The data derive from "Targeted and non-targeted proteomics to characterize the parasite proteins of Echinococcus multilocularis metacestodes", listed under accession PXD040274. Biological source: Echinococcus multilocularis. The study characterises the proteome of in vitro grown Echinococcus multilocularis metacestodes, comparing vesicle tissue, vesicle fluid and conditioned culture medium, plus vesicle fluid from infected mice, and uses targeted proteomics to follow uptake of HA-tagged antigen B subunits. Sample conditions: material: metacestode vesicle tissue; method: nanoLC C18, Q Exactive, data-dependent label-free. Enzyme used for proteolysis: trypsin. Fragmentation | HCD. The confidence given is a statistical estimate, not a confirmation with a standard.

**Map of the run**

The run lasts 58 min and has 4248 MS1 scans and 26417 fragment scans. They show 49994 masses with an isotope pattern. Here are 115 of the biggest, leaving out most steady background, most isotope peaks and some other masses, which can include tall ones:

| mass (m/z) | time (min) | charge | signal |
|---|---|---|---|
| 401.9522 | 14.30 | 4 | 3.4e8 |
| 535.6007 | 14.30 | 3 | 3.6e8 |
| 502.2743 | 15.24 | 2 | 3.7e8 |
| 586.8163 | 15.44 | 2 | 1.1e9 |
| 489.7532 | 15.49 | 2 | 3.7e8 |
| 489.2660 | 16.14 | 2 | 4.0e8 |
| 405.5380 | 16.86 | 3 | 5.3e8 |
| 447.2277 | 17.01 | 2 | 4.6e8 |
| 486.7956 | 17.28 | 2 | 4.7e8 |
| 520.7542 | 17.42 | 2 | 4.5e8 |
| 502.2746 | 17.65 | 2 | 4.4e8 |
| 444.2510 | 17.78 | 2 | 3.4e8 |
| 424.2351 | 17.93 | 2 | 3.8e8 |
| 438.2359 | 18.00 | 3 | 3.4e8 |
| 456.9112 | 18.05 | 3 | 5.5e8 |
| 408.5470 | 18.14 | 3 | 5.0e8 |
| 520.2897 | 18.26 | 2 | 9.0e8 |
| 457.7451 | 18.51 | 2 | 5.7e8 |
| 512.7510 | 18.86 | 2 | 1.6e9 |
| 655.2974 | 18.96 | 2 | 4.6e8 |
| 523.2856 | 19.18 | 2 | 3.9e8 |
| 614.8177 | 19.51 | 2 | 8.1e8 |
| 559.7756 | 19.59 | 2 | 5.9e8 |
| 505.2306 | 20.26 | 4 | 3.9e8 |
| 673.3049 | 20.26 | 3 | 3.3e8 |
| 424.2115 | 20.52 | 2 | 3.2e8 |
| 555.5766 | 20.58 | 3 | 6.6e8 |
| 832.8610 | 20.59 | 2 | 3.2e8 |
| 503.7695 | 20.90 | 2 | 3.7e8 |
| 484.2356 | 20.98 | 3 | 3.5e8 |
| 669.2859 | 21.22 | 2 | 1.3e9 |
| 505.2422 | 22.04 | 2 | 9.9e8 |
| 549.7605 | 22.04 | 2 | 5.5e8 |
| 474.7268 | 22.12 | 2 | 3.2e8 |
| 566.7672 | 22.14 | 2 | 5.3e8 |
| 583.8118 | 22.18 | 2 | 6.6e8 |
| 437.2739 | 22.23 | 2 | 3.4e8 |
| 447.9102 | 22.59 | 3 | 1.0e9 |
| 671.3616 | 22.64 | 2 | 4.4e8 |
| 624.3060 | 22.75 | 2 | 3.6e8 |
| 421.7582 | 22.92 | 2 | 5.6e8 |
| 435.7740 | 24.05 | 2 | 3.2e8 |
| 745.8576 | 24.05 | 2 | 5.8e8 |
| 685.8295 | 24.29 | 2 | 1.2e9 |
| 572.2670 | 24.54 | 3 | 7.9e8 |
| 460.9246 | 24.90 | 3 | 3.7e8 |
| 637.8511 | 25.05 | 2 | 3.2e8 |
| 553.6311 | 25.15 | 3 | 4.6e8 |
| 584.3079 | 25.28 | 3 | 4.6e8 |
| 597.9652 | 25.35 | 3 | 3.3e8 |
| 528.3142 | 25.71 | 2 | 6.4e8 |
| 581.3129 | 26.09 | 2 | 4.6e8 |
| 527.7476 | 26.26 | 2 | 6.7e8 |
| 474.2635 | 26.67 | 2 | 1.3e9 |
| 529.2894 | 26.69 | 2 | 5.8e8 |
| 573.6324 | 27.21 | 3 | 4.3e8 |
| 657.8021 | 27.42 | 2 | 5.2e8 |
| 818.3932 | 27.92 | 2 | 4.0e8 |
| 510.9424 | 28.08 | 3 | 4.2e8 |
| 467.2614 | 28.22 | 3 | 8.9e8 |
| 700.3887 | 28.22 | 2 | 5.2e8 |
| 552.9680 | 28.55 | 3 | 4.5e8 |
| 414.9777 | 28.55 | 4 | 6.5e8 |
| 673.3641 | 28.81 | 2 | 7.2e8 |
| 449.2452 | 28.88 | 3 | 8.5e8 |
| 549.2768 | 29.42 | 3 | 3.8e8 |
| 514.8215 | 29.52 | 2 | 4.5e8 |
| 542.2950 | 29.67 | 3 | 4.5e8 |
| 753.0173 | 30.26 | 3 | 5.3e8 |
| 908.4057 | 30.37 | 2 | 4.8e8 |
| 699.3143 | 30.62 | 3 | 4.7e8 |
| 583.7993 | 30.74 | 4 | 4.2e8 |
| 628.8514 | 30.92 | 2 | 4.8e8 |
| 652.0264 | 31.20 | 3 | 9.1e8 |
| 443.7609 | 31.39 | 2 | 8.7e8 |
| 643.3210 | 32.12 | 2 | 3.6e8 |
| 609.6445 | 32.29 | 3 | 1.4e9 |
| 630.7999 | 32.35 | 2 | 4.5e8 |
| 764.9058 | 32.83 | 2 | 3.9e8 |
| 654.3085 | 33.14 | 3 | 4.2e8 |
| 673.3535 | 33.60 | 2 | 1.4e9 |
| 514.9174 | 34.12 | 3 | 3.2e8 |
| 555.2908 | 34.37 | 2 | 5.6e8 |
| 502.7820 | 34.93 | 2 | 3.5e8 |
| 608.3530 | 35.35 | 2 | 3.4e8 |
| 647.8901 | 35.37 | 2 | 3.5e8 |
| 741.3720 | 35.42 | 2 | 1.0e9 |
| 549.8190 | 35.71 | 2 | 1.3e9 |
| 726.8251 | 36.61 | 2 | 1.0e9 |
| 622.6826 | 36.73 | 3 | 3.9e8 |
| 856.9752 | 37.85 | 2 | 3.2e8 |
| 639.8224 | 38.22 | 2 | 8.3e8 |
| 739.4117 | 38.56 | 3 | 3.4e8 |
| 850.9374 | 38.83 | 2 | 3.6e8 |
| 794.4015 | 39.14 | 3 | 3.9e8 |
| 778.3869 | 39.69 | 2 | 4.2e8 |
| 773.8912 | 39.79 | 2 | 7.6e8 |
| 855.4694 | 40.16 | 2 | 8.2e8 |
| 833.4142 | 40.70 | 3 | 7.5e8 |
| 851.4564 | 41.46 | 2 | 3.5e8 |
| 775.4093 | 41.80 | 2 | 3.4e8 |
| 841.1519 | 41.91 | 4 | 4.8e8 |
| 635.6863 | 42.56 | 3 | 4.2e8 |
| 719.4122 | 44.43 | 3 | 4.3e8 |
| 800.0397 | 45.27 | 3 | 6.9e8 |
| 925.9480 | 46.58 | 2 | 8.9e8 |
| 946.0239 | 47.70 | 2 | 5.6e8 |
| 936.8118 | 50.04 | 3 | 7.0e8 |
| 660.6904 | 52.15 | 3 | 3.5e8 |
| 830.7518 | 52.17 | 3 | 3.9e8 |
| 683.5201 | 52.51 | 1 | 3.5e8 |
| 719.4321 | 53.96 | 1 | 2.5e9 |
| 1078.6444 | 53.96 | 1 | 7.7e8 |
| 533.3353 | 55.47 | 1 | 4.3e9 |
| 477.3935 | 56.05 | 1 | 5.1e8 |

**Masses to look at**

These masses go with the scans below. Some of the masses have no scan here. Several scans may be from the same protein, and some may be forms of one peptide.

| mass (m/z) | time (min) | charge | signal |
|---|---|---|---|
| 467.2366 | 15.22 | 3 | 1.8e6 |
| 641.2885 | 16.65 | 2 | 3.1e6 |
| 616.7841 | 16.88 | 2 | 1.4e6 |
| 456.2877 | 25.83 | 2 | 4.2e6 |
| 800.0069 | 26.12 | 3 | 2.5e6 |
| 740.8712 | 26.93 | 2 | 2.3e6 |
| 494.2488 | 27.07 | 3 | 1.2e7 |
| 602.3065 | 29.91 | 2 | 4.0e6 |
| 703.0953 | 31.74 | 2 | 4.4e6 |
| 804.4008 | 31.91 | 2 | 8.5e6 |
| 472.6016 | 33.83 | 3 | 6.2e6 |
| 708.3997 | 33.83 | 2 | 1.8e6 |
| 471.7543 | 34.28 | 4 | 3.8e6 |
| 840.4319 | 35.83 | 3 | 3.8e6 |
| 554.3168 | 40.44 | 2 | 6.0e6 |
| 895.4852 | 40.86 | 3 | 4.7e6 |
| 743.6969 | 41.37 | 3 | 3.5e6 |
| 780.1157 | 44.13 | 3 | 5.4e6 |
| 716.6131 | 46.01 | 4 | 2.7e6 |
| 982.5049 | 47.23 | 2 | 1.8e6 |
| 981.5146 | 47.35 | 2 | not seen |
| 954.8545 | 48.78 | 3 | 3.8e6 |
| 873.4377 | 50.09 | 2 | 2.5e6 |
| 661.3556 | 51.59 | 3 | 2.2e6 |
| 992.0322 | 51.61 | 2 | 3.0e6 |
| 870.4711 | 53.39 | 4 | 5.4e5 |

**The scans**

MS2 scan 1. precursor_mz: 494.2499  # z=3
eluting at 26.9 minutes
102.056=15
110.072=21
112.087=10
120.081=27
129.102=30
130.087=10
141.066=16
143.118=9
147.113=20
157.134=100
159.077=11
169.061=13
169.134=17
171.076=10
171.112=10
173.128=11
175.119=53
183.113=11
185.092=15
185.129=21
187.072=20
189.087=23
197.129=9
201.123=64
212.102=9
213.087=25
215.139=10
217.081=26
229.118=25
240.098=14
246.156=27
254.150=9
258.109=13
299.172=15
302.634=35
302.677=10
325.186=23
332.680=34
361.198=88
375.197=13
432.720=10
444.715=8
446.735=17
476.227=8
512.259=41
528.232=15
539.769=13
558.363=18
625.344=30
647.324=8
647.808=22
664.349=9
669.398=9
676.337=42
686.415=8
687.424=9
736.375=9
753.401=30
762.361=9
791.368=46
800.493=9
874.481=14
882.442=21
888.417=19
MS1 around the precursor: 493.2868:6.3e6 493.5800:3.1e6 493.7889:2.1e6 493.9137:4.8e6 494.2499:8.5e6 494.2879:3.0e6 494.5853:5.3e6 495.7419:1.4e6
Annotated peaks:
| m/z | ion |
|---|---|
| 175.12 | y1 |
| 512.26 | y4 |
| 753.40 | y6 |
| 625.34 | y5 |
| 246.16 | y2 |
| 110.07 | Imm-H |
| 882.44 | y7 |
| 187.07 | b2 |
| 102.06 | a1 |
| 240.10 | b3-H2O |
| 375.20 | y3 |
| 258.11 | b3 |
| 169.06 | b2-H2O |
| 159.08 | a2 |
| 432.72 | y7-H2O++ |
| 112.09 | Imm-R-NH3 |
| 736.38 | y6-NH3 |
Sequence: EGAIDLEQLHEAR (prob. 0.99)

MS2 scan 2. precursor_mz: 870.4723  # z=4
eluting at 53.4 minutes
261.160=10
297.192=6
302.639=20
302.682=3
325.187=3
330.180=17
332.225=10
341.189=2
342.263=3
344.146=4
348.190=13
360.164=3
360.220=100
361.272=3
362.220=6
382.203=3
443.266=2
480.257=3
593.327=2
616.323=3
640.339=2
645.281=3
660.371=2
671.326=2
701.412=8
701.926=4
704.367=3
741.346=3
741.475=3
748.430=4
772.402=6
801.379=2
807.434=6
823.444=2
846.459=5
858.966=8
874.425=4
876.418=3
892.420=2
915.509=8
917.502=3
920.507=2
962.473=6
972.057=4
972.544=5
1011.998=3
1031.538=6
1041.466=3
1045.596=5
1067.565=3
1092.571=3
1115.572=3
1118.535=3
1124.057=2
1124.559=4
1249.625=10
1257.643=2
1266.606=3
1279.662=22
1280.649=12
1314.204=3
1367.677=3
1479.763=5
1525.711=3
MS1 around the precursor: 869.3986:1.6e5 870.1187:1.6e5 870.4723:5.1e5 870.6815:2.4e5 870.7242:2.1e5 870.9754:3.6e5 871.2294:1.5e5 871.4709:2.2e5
Annotated peaks:
| m/z | ion |
|---|---|
| 858.97 | y15++ |
| 915.51 | y16++ |
| 701.41 | y12++ |
| 1045.60 | y18++ |
| 972.06 | y17++ |
| 704.37 | y6-NH3 |
| 480.26 | y4 |
| 1314.20 | y22++ |
| 593.33 | y5 |
| 823.44 | y14++ |
Sequence: FAGVPEHLINYFFLLAEDVRQLLAQLGFTR selected as M+1 (prob. 0.90)

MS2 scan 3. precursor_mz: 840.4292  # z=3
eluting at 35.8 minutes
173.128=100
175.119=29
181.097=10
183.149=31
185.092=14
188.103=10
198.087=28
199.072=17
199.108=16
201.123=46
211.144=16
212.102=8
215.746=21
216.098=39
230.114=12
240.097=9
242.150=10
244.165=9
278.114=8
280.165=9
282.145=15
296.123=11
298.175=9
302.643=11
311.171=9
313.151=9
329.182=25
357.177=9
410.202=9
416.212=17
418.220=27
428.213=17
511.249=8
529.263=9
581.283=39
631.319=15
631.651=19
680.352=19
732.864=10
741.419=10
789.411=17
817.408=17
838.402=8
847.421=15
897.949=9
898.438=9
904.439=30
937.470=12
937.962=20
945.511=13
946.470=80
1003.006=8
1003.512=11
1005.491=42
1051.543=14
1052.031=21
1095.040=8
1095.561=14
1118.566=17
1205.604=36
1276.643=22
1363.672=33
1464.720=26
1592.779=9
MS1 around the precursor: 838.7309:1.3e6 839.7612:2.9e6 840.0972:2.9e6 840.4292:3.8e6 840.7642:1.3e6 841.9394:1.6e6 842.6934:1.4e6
Annotated peaks:
| m/z | ion |
|---|---|
| 173.13 | a2 |
| 946.47 | y17++ |
| 201.12 | b2 |
| 1005.49 | y8 |
| 581.28 | y4 |
| 216.10 | internal QS |
| 1205.60 | y10 |
| 1363.67 | y12 |
| 183.15 | internal PL-CO |
| 904.44 | y7 |
| 175.12 | y1 |
| 198.09 | internal QS-H2O |
| 418.22 | y3 |
| 1464.72 | y13 |
| 329.18 | b3 |
| 1276.64 | y11 |
| 937.96 | y17-NH3++ |
| 680.35 | y5 |
| 1118.57 | y9 |
| 416.21 | b4 |
| 428.21 | internal PTTQ |
| 817.41 | y6 |
| 199.11 | internal PT |
| 211.14 | internal PL |
| 847.42 | y15++ |
| 1051.54 | y19++ |
| 185.09 | internal SP |
| 937.47 | y17-H2O++ |
| 230.11 | internal TQ |
| 1003.51 | y18++ 13C |
| 188.10 | internal QS-CO |
| 242.15 | internal LQ |
| 181.10 | internal PT-H2O |
| 732.86 | y13++ |
| 280.17 | internal SPL-H2O |
| 311.17 | b3-H2O |
| 1592.78 | y14 |
| 313.15 | internal QSP |
| 897.95 | y16++ |
| 298.18 | internal SPL |
| 529.26 | internal PTTQT |
| 1095.04 | y20++ |
| 212.10 | internal TQ-H2O |
| 1003.01 | y18++ |
| 838.40 | y15-H2O++ |
Sequence: SLQSPLPTTQTSASLTSHVYGWR selected as M+2 (prob. 0.99)

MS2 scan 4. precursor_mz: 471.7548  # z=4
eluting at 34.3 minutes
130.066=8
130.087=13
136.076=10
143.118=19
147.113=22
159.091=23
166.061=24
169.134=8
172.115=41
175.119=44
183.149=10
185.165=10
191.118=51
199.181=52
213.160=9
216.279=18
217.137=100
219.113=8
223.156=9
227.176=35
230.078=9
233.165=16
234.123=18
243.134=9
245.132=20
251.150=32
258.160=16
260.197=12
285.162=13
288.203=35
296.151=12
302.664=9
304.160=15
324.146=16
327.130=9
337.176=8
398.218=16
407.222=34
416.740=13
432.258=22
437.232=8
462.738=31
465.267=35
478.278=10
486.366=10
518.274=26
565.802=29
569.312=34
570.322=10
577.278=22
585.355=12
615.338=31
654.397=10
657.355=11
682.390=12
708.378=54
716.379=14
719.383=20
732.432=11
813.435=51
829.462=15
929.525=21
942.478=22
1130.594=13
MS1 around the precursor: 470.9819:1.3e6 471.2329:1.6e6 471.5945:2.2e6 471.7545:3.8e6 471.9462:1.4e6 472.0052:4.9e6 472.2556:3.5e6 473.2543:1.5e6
Annotated peaks: no assignments
Sequence: no reliable match

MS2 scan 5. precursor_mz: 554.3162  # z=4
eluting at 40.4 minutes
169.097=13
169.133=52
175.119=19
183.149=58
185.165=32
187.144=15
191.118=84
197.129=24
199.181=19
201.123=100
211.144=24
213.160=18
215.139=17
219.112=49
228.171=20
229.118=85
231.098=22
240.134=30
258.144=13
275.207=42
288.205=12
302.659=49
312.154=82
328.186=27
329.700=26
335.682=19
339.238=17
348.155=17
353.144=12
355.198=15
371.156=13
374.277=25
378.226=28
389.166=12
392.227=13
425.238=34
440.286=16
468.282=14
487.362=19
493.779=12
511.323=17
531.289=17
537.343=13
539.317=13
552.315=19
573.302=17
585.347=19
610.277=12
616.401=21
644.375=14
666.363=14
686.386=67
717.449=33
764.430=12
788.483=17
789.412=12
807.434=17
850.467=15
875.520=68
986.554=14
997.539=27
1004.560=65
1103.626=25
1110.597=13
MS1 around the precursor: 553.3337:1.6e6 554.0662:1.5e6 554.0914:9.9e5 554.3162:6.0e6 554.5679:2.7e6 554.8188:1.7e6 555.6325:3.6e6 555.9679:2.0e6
Annotated peaks:
| m/z | ion |
|---|---|
| 191.12 | a2 |
| 312.15 | internal PVD |
| 875.52 | y8 |
| 686.39 | b6 |
| 1004.56 | y9 |
| 219.11 | b2 |
| 275.21 | y2 |
| 425.24 | internal IPVD |
| 717.45 | y6 |
| 997.54 | b9 |
| 328.19 | internal VDL |
| 374.28 | y3 |
| 1103.63 | y10 |
| 616.40 | y5 |
| 552.32 | y10++ |
| 487.36 | y4 |
| 339.24 | internal KPI |
| 573.30 | b5 |
| 348.16 | b3 |
| 788.48 | y7 |
| 355.20 | internal EKP |
| 468.28 | internal EKPI |
| 986.55 | y9-H2O |
| 392.23 | b7++ |
| 493.78 | y9-H2O++ |
| 389.17 | internal ESAT |
| 764.43 | y14++ |
Sequence: FAEKPIPVDLVESATEIVKK selected as M+1 (prob. 0.99)

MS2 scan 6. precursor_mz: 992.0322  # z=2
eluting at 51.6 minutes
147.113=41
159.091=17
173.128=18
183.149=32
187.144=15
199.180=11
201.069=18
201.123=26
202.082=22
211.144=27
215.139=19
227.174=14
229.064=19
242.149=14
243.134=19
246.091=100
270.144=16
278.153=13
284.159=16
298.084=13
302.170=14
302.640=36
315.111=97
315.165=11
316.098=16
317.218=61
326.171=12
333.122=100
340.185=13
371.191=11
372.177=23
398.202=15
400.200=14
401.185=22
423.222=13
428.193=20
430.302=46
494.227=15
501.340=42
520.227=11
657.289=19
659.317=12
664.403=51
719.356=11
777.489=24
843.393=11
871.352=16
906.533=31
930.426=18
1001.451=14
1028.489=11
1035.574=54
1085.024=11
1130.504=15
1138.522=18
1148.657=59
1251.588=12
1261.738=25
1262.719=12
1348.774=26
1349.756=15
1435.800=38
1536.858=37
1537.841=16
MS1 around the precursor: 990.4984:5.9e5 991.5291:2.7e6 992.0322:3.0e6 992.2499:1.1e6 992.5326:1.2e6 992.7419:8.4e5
Annotated peaks:
| m/z | ion |
|---|---|
| 333.12 | b3 |
| 246.09 | b2 |
| 315.11 | b3-H2O |
| 317.22 | y3 |
| 1148.66 | y10 |
| 1035.57 | y9 |
| 664.40 | y6 |
| 430.30 | y4 |
| 501.34 | y5 |
| 147.11 | y1 |
| 1435.80 | y13 |
| 1536.86 | y14 |
| 906.53 | y8 |
| 201.12 | internal SL |
| 1348.77 | y12 |
| 1261.74 | y11 |
| 777.49 | y7 |
| 372.18 | internal LEE |
| 202.08 | internal NS |
| 428.19 | b4-H2O |
| 229.06 | b2-NH3 |
| 243.13 | internal LE |
| 215.14 | internal LT |
| 173.13 | internal SL-CO |
| 316.10 | b3-NH3 |
| 284.16 | internal SLT-H2O |
| 187.14 | internal LT-CO |
| 302.17 | internal SLT |
| 227.17 | internal LL |
| 242.15 | internal ALG |
| 315.17 | internal NSL |
| 199.18 | internal LL-CO |
Sequence: MNSLTSSLLEEIYALGLK selected as M+1 (prob. 0.99)

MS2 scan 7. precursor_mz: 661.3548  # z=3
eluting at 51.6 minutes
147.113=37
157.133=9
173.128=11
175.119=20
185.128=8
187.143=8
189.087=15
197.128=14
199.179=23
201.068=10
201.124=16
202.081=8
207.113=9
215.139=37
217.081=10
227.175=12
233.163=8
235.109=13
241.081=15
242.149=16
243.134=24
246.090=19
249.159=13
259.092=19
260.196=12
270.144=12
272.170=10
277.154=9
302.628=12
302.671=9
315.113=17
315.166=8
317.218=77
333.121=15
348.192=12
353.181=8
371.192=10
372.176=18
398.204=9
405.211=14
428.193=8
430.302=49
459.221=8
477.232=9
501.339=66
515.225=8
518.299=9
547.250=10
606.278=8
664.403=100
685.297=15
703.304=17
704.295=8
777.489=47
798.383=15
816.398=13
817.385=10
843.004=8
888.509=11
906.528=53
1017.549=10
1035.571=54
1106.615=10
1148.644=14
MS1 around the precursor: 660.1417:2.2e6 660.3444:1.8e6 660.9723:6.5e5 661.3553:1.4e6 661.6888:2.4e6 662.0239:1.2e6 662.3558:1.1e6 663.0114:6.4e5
Annotated peaks:
| m/z | ion |
|---|---|
| 664.40 | y6 |
| 317.22 | y3 |
| 501.34 | y5 |
| 1035.57 | y9 |
| 906.53 | y8 |
| 430.30 | y4 |
| 777.49 | y7 |
| 147.11 | y1 |
| 215.14 | internal LT |
| 243.13 | internal LE |
| 199.18 | internal LL-CO |
| 246.09 | b2 |
| 259.09 | internal EE |
| 372.18 | internal LEE |
| 703.30 | b7-H2O |
| 315.11 | b3-H2O |
| 201.12 | internal SL |
| 242.15 | internal ALG |
| 241.08 | internal EE-H2O |
| 333.12 | b3 |
| 189.09 | internal TS |
| 197.13 | internal LT-H2O |
| 1148.64 | y10 |
| 405.21 | internal YALG |
| 249.16 | internal IY-CO |
| 816.40 | b8-H2O |
| 235.11 | internal YA |
| 348.19 | internal IYA |
| 227.18 | internal LL |
| 260.20 | y2 |
| 173.13 | internal SL-CO |
| 888.51 | y8-H2O |
| 547.25 | b5 |
| 277.15 | internal IY |
| 477.23 | internal EIYA |
| 157.13 | internal AL-CO |
| 207.11 | internal YA-CO |
| 428.19 | b4-H2O |
| 185.13 | internal AL |
| 202.08 | internal NS |
| 187.14 | internal LT-CO |
| 315.17 | internal NSL |
| 704.30 | b7-NH3 |
Sequence: MNSLTSSLLEEIYALGLK (prob. 0.99)

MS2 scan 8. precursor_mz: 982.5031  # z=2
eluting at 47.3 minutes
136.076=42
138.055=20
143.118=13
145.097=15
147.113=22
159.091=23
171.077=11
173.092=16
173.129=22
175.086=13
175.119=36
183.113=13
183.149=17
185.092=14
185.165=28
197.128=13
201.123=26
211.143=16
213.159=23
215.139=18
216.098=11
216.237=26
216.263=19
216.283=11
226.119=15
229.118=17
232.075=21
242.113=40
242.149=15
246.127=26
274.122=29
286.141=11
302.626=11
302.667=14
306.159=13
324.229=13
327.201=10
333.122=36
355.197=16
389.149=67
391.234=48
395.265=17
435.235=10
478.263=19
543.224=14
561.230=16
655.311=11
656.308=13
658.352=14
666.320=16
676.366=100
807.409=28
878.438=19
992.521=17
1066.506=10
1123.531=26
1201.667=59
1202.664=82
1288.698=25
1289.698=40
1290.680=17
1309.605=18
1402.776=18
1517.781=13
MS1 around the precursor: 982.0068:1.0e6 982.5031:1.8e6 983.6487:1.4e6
Annotated peaks:
| m/z | ion |
|---|---|
| 676.37 | y6 |
| 1202.66 | y11 13C |
| 389.15 | internal C(+57.02)LD |
| 1201.67 | y11 |
| 391.23 | y3 |
| 1289.70 | y12 13C |
| 333.12 | b3 |
| 807.41 | y7 |
| 1288.70 | y12 |
| 147.11 | y1 |
| 478.26 | y4 |
| 878.44 | y8 |
| 395.27 | internal PLLA |
| 173.09 | b2 |
| 561.23 | b5 |
| 145.10 | a2 |
| 658.35 | y6-H2O |
| 543.22 | b5-H2O |
| 324.23 | internal PLL |
| 656.31 | b6-H2O |
| 286.14 | internal PTS |
Sequence: TAC(+57.02)LDLSPLLAMPTSPFK selected as M+2 (prob. 0.90)

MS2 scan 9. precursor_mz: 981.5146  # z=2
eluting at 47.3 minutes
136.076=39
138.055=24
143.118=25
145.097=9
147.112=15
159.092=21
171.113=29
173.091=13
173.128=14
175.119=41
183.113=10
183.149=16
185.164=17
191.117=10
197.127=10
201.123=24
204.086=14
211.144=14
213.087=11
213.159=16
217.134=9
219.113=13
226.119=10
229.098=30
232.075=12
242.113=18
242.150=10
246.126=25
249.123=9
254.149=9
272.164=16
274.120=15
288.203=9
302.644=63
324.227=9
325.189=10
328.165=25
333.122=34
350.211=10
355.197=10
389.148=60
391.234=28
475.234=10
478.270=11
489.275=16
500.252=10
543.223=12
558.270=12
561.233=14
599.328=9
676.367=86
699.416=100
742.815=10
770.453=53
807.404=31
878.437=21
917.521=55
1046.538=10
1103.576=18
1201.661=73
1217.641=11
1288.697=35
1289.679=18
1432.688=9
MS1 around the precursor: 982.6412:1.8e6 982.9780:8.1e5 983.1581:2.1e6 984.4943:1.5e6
Annotated peaks:
| m/z | ion |
|---|---|
| 676.37 | y6 |
| 1201.66 | y11 |
| 389.15 | internal C(+57.02)LD |
| 1288.70 | y12 |
| 333.12 | b3 |
| 807.40 | y7 |
| 391.23 | y3 |
| 878.44 | y8 |
| 147.11 | y1 |
| 561.23 | b5 |
| 173.09 | b2 |
| 543.22 | b5-H2O |
| 478.27 | y4 |
| 324.23 | internal PLL |
| 145.10 | a2 |
Sequence: TAC(+57.02)LDLSPLLAMPTSPFK (prob. 0.90)

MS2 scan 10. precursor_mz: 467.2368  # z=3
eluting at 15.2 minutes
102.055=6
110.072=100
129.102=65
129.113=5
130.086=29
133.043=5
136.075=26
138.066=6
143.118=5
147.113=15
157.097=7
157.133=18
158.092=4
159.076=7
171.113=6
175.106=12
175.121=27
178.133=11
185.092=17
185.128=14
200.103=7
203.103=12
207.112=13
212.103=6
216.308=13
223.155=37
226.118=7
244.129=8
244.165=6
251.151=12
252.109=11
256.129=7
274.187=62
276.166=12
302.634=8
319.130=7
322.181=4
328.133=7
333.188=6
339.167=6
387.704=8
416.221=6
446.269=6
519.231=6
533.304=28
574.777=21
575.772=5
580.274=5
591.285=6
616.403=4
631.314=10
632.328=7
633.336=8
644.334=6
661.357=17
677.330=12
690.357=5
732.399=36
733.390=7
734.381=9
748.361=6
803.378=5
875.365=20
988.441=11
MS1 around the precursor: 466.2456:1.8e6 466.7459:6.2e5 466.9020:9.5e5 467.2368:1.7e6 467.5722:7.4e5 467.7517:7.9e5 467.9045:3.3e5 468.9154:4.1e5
Annotated peaks:
| m/z | ion |
|---|---|
| 110.07 | Imm-H |
| 129.10 | y1-H2O |
| 130.09 | y1-NH3 |
| 147.11 | y1 |
| 252.11 | b2 |
| 328.13 | b5++ |
| 319.13 | b5-H2O++ |
| 102.06 | Imm-E |
| 133.04 | Imm-C(cam) |
| 616.40 | y5 |
Sequence: HNC(+57.02)KDELDKIK (prob. 0.75)

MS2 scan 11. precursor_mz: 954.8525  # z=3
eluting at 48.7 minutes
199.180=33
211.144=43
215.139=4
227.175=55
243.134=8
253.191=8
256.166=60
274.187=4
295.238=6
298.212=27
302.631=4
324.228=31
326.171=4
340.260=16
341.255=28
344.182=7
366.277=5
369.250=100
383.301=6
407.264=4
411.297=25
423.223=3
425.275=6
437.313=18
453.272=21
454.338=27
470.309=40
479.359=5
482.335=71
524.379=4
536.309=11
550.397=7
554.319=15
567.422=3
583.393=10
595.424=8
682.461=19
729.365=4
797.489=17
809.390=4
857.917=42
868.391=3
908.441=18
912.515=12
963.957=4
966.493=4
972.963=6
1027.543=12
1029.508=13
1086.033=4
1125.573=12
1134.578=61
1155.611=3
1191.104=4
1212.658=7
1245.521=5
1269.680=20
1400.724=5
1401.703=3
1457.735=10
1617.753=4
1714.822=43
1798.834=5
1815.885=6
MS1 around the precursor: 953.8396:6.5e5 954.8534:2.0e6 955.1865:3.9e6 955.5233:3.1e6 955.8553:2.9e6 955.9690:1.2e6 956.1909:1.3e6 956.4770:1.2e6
Annotated peaks:
| m/z | ion |
|---|---|
| 369.25 | internal LIAA |
| 482.34 | b5 |
| 1134.58 | y21++ |
| 256.17 | internal IAA |
| 227.18 | b2 |
| 211.14 | internal IP |
| 1714.82 | y16 |
| 857.92 | y16++ |
| 470.31 | y4 |
| 199.18 | a2 |
| 324.23 | internal IPL |
| 454.34 | a5 |
| 298.21 | internal LIA |
| 411.30 | b4 |
| 453.27 | internal PLLE |
| 1269.68 | y12 |
| 682.46 | y6 |
| 908.44 | y17++ |
| 437.31 | internal IPLL |
| 797.49 | y7 |
| 340.26 | b3 |
| 554.32 | internal PLLET |
| 1029.51 | y19++ |
| 912.52 | y8 |
| 1027.54 | y9 |
| 1125.57 | y21-H2O++ |
| 583.39 | y5 |
| 1457.74 | y14 |
| 243.13 | internal LE |
| 595.42 | b6 |
| 1212.66 | y11 |
| 344.18 | internal LET |
| 1815.89 | y17 |
| 972.96 | y18++ |
| 383.30 | a4 |
| 1798.83 | y17-NH3 |
| 1400.72 | y13 |
| 963.96 | y18-H2O++ |
| 215.14 | internal LE-CO |
| 326.17 | internal LET-H2O |
| 1191.10 | y22++ |
| 274.19 | y2 |
| 809.39 | y15++ |
| 567.42 | a6 |
Sequence: LLIAAIPLLETPC(+57.02)GMGGKDDDVLPVVR (prob. 0.99)

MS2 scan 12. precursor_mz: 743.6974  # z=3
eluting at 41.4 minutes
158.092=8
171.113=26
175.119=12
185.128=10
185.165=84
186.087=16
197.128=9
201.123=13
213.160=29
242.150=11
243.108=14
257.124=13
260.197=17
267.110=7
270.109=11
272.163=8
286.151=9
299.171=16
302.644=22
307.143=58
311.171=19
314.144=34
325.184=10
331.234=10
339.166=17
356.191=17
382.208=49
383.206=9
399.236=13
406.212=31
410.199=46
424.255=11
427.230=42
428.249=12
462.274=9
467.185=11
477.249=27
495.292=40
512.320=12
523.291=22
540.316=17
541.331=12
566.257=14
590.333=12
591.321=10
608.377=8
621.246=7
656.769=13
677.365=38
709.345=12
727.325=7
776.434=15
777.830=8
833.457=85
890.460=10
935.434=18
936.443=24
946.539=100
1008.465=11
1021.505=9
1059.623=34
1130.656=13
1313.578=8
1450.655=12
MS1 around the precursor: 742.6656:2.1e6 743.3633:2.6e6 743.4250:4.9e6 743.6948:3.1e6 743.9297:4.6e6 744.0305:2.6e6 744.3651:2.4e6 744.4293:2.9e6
Annotated peaks:
| m/z | ion |
|---|---|
| 185.17 | a2 |
| 213.16 | b2 |
| 935.43 | y16-NH3++ |
| 260.20 | y2 |
| 1008.47 | y17++ |
| 890.46 | y8 |
| 591.32 | y5 |
| 331.23 | y3 |
| 1021.51 | y9 |
| 462.27 | y4 |
| 727.33 | b12++ |
Sequence: LVEAEHVHEYMDAIEMALK selected as M+1 (prob. 0.95)

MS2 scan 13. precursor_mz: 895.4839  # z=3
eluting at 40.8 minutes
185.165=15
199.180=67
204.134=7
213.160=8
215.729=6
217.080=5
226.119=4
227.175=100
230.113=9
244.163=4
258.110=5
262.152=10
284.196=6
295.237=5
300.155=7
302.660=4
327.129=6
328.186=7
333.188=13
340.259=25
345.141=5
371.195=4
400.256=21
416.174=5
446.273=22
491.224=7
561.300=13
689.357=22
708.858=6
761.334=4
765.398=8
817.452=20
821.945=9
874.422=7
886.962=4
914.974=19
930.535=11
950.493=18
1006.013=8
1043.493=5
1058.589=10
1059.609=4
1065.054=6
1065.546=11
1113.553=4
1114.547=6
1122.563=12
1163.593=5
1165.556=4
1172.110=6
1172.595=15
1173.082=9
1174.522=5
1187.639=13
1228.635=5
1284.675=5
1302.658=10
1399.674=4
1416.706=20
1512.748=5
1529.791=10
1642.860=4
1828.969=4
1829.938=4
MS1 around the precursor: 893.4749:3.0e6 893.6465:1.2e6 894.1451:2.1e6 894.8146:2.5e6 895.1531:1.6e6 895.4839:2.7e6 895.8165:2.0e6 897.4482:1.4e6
Annotated peaks:
| m/z | ion |
|---|---|
| 227.18 | b2 |
| 199.18 | a2 |
| 340.26 | b3 |
| 446.27 | y4 |
| 689.36 | y6 |
| 817.45 | y7 |
| 1416.71 | y12 |
| 914.97 | y16++ |
| 950.49 | y17++ |
| 185.17 | internal IV-CO |
| 1187.64 | y10 |
| 333.19 | y3 |
| 561.30 | y5 |
| 1122.56 | y20++ |
| 930.54 | y8 |
| 1065.55 | y19++ 13C |
| 1529.79 | y13 |
| 262.15 | y2 |
| 1058.59 | y9 |
| 1302.66 | y11 |
| 821.95 | y14++ |
| 230.11 | internal TQ |
| 213.16 | internal IV |
| 1006.01 | y18-NH3++ |
| 765.40 | y13++ |
| 300.16 | internal GEL |
| 328.19 | internal IVD |
| 1065.05 | y19++ |
| 708.86 | y12++ |
| 327.13 | internal DTQ-H2O |
| 416.17 | internal DTQA |
| 258.11 | internal EQ |
| 345.14 | internal DTQ |
| 1228.64 | y22++ |
| 217.08 | internal DT |
| 1399.67 | y12-NH3 |
| 1113.55 | y20-H2O++ |
| 371.20 | internal EQL |
Sequence: LLIVDTQAGELLNDEQLKQDIASR selected as M+2 (prob. 0.99)

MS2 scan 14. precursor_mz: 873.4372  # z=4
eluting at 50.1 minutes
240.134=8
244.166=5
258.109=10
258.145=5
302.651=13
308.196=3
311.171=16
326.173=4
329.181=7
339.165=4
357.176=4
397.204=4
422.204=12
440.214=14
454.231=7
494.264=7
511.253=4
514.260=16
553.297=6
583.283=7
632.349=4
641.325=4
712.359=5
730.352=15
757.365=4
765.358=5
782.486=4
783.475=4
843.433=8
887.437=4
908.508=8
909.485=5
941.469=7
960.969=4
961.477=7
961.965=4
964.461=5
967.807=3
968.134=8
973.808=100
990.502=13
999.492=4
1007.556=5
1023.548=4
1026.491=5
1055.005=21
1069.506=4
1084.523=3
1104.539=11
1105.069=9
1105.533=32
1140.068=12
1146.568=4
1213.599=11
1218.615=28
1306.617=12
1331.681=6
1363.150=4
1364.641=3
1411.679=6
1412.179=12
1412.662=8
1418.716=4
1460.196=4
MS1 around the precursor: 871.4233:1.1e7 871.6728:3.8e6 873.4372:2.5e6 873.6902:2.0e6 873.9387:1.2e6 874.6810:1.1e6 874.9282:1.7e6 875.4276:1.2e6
Annotated peaks:
| m/z | ion |
|---|---|
| 973.81 | y25+++ |
| 1055.01 | y17++ |
| 514.26 | y4 |
| 440.21 | b5-H2O |
| 1412.18 | y24++ 13C |
| 1306.62 | y22++ |
| 1140.07 | y19++ |
| 1213.60 | y20++ |
| 1104.54 | y18++ |
| 258.11 | b3 |
| 240.13 | internal EK-H2O |
| 961.48 | y15++ 13C |
| 329.18 | a4 |
| 941.47 | y24+++ |
| 1411.68 | y24++ |
| 553.30 | b6-H2O |
| 1026.49 | y16++ |
| 258.15 | internal EK |
| 960.97 | y15++ |
| 339.17 | b4-H2O |
| 357.18 | b4 |
| 641.33 | internal PPLGEF |
| 757.37 | y12++ |
| 887.44 | y14++ |
| 1363.15 | y23++ |
| 1460.20 | y25++ |
| 308.20 | internal LPP |
Sequence: EAGVTLPPLGEFAVGMFFINEKDRVEEAMHR selected as M+1 (prob. 0.99)

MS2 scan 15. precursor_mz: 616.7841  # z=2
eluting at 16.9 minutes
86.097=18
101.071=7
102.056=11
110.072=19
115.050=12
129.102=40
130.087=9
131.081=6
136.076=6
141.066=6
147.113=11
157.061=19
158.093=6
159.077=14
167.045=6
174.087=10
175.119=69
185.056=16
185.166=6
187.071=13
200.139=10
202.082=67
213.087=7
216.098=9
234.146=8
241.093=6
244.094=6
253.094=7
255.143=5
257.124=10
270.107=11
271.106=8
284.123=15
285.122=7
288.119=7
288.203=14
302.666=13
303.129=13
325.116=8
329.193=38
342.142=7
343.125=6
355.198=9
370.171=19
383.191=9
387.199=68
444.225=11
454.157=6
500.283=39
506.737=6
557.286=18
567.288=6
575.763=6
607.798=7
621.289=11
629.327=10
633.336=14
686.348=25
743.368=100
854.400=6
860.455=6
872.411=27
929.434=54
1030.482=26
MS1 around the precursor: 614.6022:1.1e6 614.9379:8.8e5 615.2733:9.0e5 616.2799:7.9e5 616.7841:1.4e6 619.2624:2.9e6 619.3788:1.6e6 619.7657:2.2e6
Annotated peaks:
| m/z | ion |
|---|---|
| 743.37 | y7 |
| 175.12 | y1 |
| 387.20 | y3 |
| 202.08 | b2 |
| 929.43 | y9 |
| 500.28 | y4 |
| 872.41 | y8 |
| 1030.48 | y10 |
| 686.35 | y6 |
| 370.17 | y3-NH3 |
| 86.10 | Imm-L/I |
| 185.06 | b2-NH3 |
| 159.08 | internal TG |
| 303.13 | b3 |
| 187.07 | internal GE |
| 115.05 | internal GG |
| 102.06 | Imm-E |
| 270.11 | internal TGE-H2O |
| 629.33 | y5 |
| 174.09 | a2 |
| 216.10 | internal NT |
| 288.12 | internal TGE |
| 213.09 | internal PD |
| 342.14 | b4-H2O |
| 285.12 | b3-H2O |
| 854.40 | y8-H2O |
| 343.13 | b4-NH3 |
| 506.74 | y10-H2O++ |
| 244.09 | internal GEG |
| 141.07 | internal TG-H2O |
| 131.08 | internal TG-CO |
| 158.09 | y1-NH3 |
Sequence: SNTGEGGELPDR selected as M+1 (prob. 0.99)

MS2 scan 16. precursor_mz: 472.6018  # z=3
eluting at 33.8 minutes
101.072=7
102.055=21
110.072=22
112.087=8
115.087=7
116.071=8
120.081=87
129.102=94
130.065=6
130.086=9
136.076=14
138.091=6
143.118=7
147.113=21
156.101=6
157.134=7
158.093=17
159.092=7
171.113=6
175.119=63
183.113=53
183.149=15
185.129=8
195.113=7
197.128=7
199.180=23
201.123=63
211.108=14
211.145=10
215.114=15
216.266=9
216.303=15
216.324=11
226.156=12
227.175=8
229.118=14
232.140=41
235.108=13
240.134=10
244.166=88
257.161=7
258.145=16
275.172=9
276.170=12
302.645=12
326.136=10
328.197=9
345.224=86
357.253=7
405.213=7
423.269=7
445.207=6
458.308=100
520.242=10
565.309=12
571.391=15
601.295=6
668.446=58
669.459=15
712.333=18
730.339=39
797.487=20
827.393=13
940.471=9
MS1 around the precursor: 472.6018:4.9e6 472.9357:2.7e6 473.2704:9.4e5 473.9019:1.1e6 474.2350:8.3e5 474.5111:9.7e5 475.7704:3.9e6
Annotated peaks:
| m/z | ion |
|---|---|
| 458.31 | y4 |
| 120.08 | Imm-F |
| 345.22 | y3 |
| 201.12 | a2 |
| 175.12 | y1 |
| 668.45 | y6 |
| 232.14 | y2 |
| 730.34 | b6-H2O |
| 199.18 | internal LL-CO |
| 102.06 | a1 |
| 797.49 | y7 |
| 158.09 | y1-NH3 |
| 258.15 | internal KE |
| 215.11 | y2-NH3 |
| 183.15 | internal PL-CO |
| 571.39 | y5 |
| 229.12 | b2 |
| 211.11 | b2-H2O |
| 827.39 | b7-H2O |
| 276.17 | internal FK |
| 326.14 | b3-H2O |
| 520.24 | internal DFKE |
| 240.13 | internal KE-H2O |
| 211.15 | internal PL |
| 328.20 | y3-NH3 |
| 940.47 | b8-H2O |
| 227.18 | internal LL |
| 112.09 | Imm-R-NH3 |
| 405.21 | internal FKE |
| 143.12 | internal IG-CO |
| 601.30 | b5-H2O |
| 171.11 | internal IG |
Sequence: EVDFKEPLLIGR (prob. 0.99)

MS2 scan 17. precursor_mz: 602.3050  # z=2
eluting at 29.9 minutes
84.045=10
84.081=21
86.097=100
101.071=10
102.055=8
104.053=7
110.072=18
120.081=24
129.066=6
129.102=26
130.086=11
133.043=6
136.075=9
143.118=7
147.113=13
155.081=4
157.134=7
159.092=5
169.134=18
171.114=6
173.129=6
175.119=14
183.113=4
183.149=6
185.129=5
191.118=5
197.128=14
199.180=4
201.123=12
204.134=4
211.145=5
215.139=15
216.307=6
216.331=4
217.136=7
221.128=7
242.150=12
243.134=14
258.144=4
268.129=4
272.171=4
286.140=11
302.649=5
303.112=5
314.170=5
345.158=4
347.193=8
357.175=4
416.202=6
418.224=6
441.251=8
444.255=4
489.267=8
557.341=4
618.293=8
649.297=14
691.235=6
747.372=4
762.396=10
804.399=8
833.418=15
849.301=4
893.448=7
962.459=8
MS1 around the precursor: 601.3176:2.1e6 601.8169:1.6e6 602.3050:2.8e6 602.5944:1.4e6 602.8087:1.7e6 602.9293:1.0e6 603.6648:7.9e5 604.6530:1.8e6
Annotated peaks:
| m/z | ion |
|---|---|
| 86.10 | Imm-L/I |
| 129.10 | y1-H2O |
| 84.08 | Imm-K-NH3 |
| 833.42 | y8 |
| 649.30 | y6 |
| 147.11 | y1 |
| 242.15 | b3 |
| 130.09 | y1-NH3 |
| 101.07 | a2 |
| 84.05 | Imm-E-H2O |
| 962.46 | y9 |
| 489.27 | y5 |
| 347.19 | y3 |
| 102.06 | Imm-E |
| 133.04 | Imm-C(cam) |
| 129.07 | b2 |
| 303.11 | internal C(+57.02)AA |
| 314.17 | internal ALE |
| 345.16 | internal ALC(+57.02) |
| 258.14 | y2-H2O |
Sequence: GALEALC(+57.02)AAAEK (prob. 0.99)

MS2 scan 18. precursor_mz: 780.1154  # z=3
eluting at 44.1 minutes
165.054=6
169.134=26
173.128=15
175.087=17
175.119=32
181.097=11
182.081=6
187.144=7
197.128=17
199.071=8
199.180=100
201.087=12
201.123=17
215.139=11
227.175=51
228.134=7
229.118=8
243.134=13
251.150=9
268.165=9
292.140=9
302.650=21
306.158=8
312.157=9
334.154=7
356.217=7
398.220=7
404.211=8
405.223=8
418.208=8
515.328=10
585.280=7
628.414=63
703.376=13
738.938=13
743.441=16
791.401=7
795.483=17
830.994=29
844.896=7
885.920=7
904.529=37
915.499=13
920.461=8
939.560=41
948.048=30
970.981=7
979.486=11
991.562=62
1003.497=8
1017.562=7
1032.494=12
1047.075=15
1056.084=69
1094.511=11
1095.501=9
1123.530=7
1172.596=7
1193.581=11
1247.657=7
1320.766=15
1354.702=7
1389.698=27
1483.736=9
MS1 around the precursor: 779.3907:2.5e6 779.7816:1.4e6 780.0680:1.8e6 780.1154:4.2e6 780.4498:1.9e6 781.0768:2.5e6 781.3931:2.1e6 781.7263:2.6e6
Annotated peaks:
| m/z | ion |
|---|---|
| 199.18 | a2 |
| 1056.08 | y20++ |
| 628.41 | y6 |
| 991.56 | y19++ |
| 227.18 | b2 |
| 939.56 | y9 |
| 904.53 | y17++ |
| 175.12 | y1 |
| 948.05 | y18++ |
| 830.99 | y16++ |
| 169.13 | internal PV-CO |
| 795.48 | y15++ |
| 197.13 | internal PV |
| 201.12 | internal DL-CO |
| 743.44 | y7 |
| 1047.08 | y20-H2O++ |
| 1320.77 | y13 |
| 243.13 | internal LE |
| 738.94 | y14++ |
| 215.14 | internal LE-CO |
| 515.33 | y5 |
| 312.16 | internal PVD |
| 229.12 | internal DL |
| 356.22 | b3 |
| 1017.56 | b9 |
| 228.13 | internal VQ |
Sequence: LLESSFALRPGVQPVDLGGLLR selected as M+1 (prob. 0.99)

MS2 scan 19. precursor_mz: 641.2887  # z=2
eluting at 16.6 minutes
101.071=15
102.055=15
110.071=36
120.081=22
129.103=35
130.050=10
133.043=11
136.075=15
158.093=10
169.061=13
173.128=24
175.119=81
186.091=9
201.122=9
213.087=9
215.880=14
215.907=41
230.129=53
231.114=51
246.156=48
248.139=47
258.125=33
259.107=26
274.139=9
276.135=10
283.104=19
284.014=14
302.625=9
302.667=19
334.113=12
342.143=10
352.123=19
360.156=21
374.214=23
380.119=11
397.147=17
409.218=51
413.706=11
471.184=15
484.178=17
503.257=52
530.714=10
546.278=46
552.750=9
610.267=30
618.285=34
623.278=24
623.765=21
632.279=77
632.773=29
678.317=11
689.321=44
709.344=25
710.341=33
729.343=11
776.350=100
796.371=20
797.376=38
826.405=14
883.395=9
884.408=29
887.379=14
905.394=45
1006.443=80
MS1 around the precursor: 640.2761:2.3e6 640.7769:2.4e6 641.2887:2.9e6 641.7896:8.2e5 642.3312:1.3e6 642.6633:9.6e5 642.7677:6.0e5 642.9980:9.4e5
Annotated peaks:
| m/z | ion |
|---|---|
| 776.35 | y7 |
| 175.12 | y1 |
| 1006.44 | y9 |
| 632.28 | precursor-H2O++ |
| 503.26 | y4 |
| 246.16 | y2 |
| 248.14 | a2 |
| 905.39 | y8 |
| 689.32 | y6 |
| 618.29 | y5 |
| 258.13 | b2-H2O |
| 632.77 | precursor-NH3++ |
| 259.11 | b2-NH3 |
| 374.21 | y3 |
| 120.08 | Imm-F |
| 360.16 | b3-NH3 |
| 101.07 | a1 |
| 102.06 | Imm-E |
| 887.38 | y8-H2O |
| 158.09 | y1-NH3 |
| 276.14 | b2 |
Sequence: QFTESADEQAR (prob. 0.99)

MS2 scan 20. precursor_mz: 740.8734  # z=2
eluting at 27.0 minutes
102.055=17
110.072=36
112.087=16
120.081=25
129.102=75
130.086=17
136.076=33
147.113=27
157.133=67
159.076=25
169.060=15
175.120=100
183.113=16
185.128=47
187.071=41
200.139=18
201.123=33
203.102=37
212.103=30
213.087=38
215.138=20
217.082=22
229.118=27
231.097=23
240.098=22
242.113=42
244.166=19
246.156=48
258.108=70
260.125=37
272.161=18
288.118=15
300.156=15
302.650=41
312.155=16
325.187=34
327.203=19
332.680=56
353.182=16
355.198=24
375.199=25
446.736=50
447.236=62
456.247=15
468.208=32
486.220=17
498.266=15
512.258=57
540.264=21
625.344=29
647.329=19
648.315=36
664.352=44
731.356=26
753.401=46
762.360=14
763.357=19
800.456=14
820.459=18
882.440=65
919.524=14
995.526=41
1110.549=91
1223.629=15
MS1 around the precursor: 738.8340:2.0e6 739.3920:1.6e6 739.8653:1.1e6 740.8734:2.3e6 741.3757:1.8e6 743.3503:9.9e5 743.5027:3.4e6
Same neutral mass as scan 1, in a different charge state and at about the same time. Shared peaks include that scan's b3, y1, y2, y3, y4, y5, y6 and y7.
Annotated peaks:
| m/z | ion |
|---|---|
| 175.12 | y1 |
| 1110.55 | y9 |
| 258.11 | b3 |
| 882.44 | y7 |
| 512.26 | y4 |
| 246.16 | y2 |
| 753.40 | y6 |
| 187.07 | b2 |
| 995.53 | y8 |
| 110.07 | Imm-H |
| 468.21 | b5-H2O |
| 625.34 | y5 |
| 159.08 | a2 |
| 375.20 | y3 |
| 240.10 | b3-H2O |
| 102.06 | a1 |
| 486.22 | b5 |
| 353.18 | b4-H2O |
| 112.09 | Imm-R-NH3 |
| 300.16 | internal AID |
| 1223.63 | y10 |
| 498.27 | y8++ |
| 169.06 | b2-H2O |
Sequence: EGAIDLEQLHEAR (prob. 0.99)

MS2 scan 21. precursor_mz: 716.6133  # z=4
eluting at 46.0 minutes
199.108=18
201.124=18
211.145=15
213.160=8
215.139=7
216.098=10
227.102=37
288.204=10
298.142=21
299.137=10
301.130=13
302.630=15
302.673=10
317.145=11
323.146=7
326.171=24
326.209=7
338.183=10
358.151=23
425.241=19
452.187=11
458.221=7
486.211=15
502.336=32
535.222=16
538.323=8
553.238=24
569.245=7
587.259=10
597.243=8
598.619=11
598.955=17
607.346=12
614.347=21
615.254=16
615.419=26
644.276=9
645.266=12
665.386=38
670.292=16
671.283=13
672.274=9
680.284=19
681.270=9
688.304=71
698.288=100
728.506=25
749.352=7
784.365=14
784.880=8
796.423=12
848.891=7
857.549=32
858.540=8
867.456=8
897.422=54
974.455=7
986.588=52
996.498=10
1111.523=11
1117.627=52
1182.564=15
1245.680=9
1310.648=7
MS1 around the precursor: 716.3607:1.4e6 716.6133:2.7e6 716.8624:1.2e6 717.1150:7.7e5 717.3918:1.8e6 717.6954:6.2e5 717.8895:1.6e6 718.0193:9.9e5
Annotated peaks:
| m/z | ion |
|---|---|
| 897.42 | y15++ |
| 665.39 | y5 |
| 201.12 | b2 |
| 598.96 | y15+++ 13C |
| 1182.56 | y10 |
| 784.37 | y13++ |
| 796.42 | y6 |
| 607.35 | b6-H2O |
| 1111.52 | y9 |
| 598.62 | y15+++ |
| 996.50 | y8 |
| 867.46 | y7 |
| 848.89 | y14++ |
| 1310.65 | y11 |
Sequence: SLPEVVISMIPEAWQADEAMPQHKR selected as M+1 (prob. 0.90)

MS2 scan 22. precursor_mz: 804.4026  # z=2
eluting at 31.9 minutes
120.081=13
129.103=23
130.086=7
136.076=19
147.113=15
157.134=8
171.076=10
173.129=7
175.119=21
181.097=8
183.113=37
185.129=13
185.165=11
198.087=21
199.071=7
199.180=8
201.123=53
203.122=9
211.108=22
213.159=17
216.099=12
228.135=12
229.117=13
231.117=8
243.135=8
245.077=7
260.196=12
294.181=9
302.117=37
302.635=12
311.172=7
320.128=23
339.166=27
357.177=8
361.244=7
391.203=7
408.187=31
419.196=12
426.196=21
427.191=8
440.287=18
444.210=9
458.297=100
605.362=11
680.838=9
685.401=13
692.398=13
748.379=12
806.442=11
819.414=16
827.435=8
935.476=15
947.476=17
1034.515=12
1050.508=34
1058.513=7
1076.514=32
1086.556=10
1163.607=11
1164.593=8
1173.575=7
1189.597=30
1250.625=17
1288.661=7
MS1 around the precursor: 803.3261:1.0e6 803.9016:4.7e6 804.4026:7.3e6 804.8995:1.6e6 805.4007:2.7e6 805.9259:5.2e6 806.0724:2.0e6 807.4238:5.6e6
Annotated peaks:
| m/z | ion |
|---|---|
| 302.12 | b3-H2O |
| 1076.51 | y9 |
| 1189.60 | y10 |
| 320.13 | b3 |
| 175.12 | y1 |
| 947.48 | y8 |
| 819.41 | y7 |
| 748.38 | y6 |
| 419.20 | b4 |
| 171.08 | b2-H2O |
| 391.20 | a4 |
| 1058.51 | y9-H2O |
| 1288.66 | y11 |
Sequence: STMVIEQANTMLNR (prob. 0.90)
Probably mixed in: EVQSLDENSFPTLK [z=2] - y1 147.11, b2 229.12, y2 260.20, b3 357.18, y3 361.24, b4 444.21, y4 458.30, y5 605.36, y6 692.40, y7 806.44, y9 1050.51, y11 1250.63

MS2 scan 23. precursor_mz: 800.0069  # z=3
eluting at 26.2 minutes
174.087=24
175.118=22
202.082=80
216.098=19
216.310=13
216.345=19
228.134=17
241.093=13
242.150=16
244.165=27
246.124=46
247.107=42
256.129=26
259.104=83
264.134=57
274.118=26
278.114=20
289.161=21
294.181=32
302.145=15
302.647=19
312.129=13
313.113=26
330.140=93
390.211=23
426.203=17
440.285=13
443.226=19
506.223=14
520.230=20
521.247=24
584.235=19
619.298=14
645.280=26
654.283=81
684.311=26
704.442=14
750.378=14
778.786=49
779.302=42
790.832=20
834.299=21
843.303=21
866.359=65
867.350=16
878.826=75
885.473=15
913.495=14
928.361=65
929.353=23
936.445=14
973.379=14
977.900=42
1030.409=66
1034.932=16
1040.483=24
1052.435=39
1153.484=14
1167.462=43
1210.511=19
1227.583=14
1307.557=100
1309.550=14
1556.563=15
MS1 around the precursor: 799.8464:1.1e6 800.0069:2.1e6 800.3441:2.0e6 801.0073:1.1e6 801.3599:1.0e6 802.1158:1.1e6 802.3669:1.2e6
Annotated peaks:
| m/z | ion |
|---|---|
| 330.14 | b4 |
| 259.10 | b3 |
| 202.08 | b2 |
| 878.83 | y16++ |
| 1030.41 | y9 |
| 928.36 | y17++ |
| 778.79 | y14++ |
| 1167.46 | y10 |
| 977.90 | y18++ |
| 684.31 | y6 |
| 313.11 | b4-NH3 |
| 1040.48 | b11-H2O |
| 174.09 | a2 |
| 521.25 | y5 |
| 390.21 | y4 |
| 175.12 | y1 |
| 843.30 | y15++ |
| 834.30 | y15-H2O++ |
| 289.16 | y3 |
| 584.24 | y10++ |
| 443.23 | b5 |
| 216.10 | internal SGA |
| 426.20 | b5-NH3 |
| 242.15 | internal GAI |
| 302.15 | a4 |
| 1556.56 | y14 |
| 973.38 | y8 |
| 312.13 | b4-H2O |
| 241.09 | b3-H2O |
Sequence: NSGAIVVAEGC(+57.02)GDHGC(+57.02)EYMTGGR selected as M+1 (prob. 0.99)

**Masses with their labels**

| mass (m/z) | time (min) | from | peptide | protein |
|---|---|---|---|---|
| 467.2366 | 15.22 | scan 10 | HNC(+57.02)KDELDKIK (uncertain) | Prostaglandin H2 D isomerase (A0A068Y500), if the peptide is right |
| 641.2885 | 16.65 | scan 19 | QFTESADEQAR | glutamate synthase (NADH) (A0A068Y3C2) |
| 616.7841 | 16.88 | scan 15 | SNTGEGGELPDR selected as M+1 | glutamate synthase (NADH) (A0A068Y3C2) |
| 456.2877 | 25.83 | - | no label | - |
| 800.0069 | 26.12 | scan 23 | NSGAIVVAEGC(+57.02)GDHGC(+57.02)EYMTGGR selected as M+1 | glutamate synthase (NADH) (A0A068Y3C2) |
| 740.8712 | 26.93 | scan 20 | EGAIDLEQLHEAR | glutamate synthase (NADH) (A0A068Y3C2) |
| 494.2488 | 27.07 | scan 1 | EGAIDLEQLHEAR | glutamate synthase (NADH) (A0A068Y3C2) |
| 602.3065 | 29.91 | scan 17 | GALEALC(+57.02)AAAEK | glutamate synthase (NADH) (A0A068Y3C2) |
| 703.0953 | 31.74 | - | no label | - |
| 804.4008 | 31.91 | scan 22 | STMVIEQANTMLNR | glutamate synthase (NADH) (A0A068Y3C2) |
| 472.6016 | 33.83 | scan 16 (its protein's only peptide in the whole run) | EVDFKEPLLIGR | N-acetylgalactosaminide beta-1,3-galactosyltransferase (A0A068XXX2) (rests on one peptide) |
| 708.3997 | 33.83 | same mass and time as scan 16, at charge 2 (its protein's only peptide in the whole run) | EVDFKEPLLIGR | N-acetylgalactosaminide beta-1,3-galactosyltransferase (A0A068XXX2) (rests on one peptide) |
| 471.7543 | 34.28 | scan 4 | no label | - |
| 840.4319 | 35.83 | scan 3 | SLQSPLPTTQTSASLTSHVYGWR selected as M+2 | glutamate synthase (NADH) (A0A068Y3C2) |
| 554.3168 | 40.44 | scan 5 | FAEKPIPVDLVESATEIVKK selected as M+1 | glutamate synthase (NADH) (A0A068Y3C2) |
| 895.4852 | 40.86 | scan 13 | LLIVDTQAGELLNDEQLKQDIASR selected as M+2 | glutamate synthase (NADH) (A0A068Y3C2) |
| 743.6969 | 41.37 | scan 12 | LVEAEHVHEYMDAIEMALK selected as M+1 | Prostaglandin H2 D isomerase (A0A068Y500) |
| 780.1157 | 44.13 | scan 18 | LLESSFALRPGVQPVDLGGLLR selected as M+1 | glutamate synthase (NADH) (A0A068Y3C2) |
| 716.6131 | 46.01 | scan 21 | SLPEVVISMIPEAWQADEAMPQHKR selected as M+1 | glutamate synthase (NADH) (A0A068Y3C2) |
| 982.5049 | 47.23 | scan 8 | TAC(+57.02)LDLSPLLAMPTSPFK selected as M+2 | glutamate synthase (NADH) (A0A068Y3C2) |
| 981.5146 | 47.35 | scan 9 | TAC(+57.02)LDLSPLLAMPTSPFK | glutamate synthase (NADH) (A0A068Y3C2) |
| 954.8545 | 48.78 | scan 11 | LLIAAIPLLETPC(+57.02)GMGGKDDDVLPVVR | glutamate synthase (NADH) (A0A068Y3C2) |
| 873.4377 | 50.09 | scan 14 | EAGVTLPPLGEFAVGMFFINEKDRVEEAMHR selected as M+1 | glutamate synthase (NADH) (A0A068Y3C2) |
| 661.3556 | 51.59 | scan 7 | MNSLTSSLLEEIYALGLK | Prostaglandin H2 D isomerase (A0A068Y500) |
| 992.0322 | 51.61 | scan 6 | MNSLTSSLLEEIYALGLK selected as M+1 | Prostaglandin H2 D isomerase (A0A068Y500) |
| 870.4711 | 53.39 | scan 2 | FAGVPEHLINYFFLLAEDVRQLLAQLGFTR selected as M+1 | glutamate synthase (NADH) (A0A068Y3C2) |

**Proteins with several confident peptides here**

- Scans 1, 2, 3, 5, 8, 9, 11, 13, 14, 15, 17, 18, 19, 20, 21, 22 and 23: 15 peptides of glutamate synthase (NADH) (A0A068Y3C2). These scans cover residues 37-50, 84-114, 314-338, 415-438, 447-459, 608-630, 633-666, 916-926, 938-957, 987-998, 1229-1258, 1280-1297, 1354-1380 and 1504-1526 of its 2234 residues.
- Scans 6, 7 and 12: 2 peptides of Prostaglandin H2 D isomerase (EmuJ_000459050, A0A068Y500). These scans cover residues 102-119 and 127-145 of its 212 residues. Scan 10 may belong here too.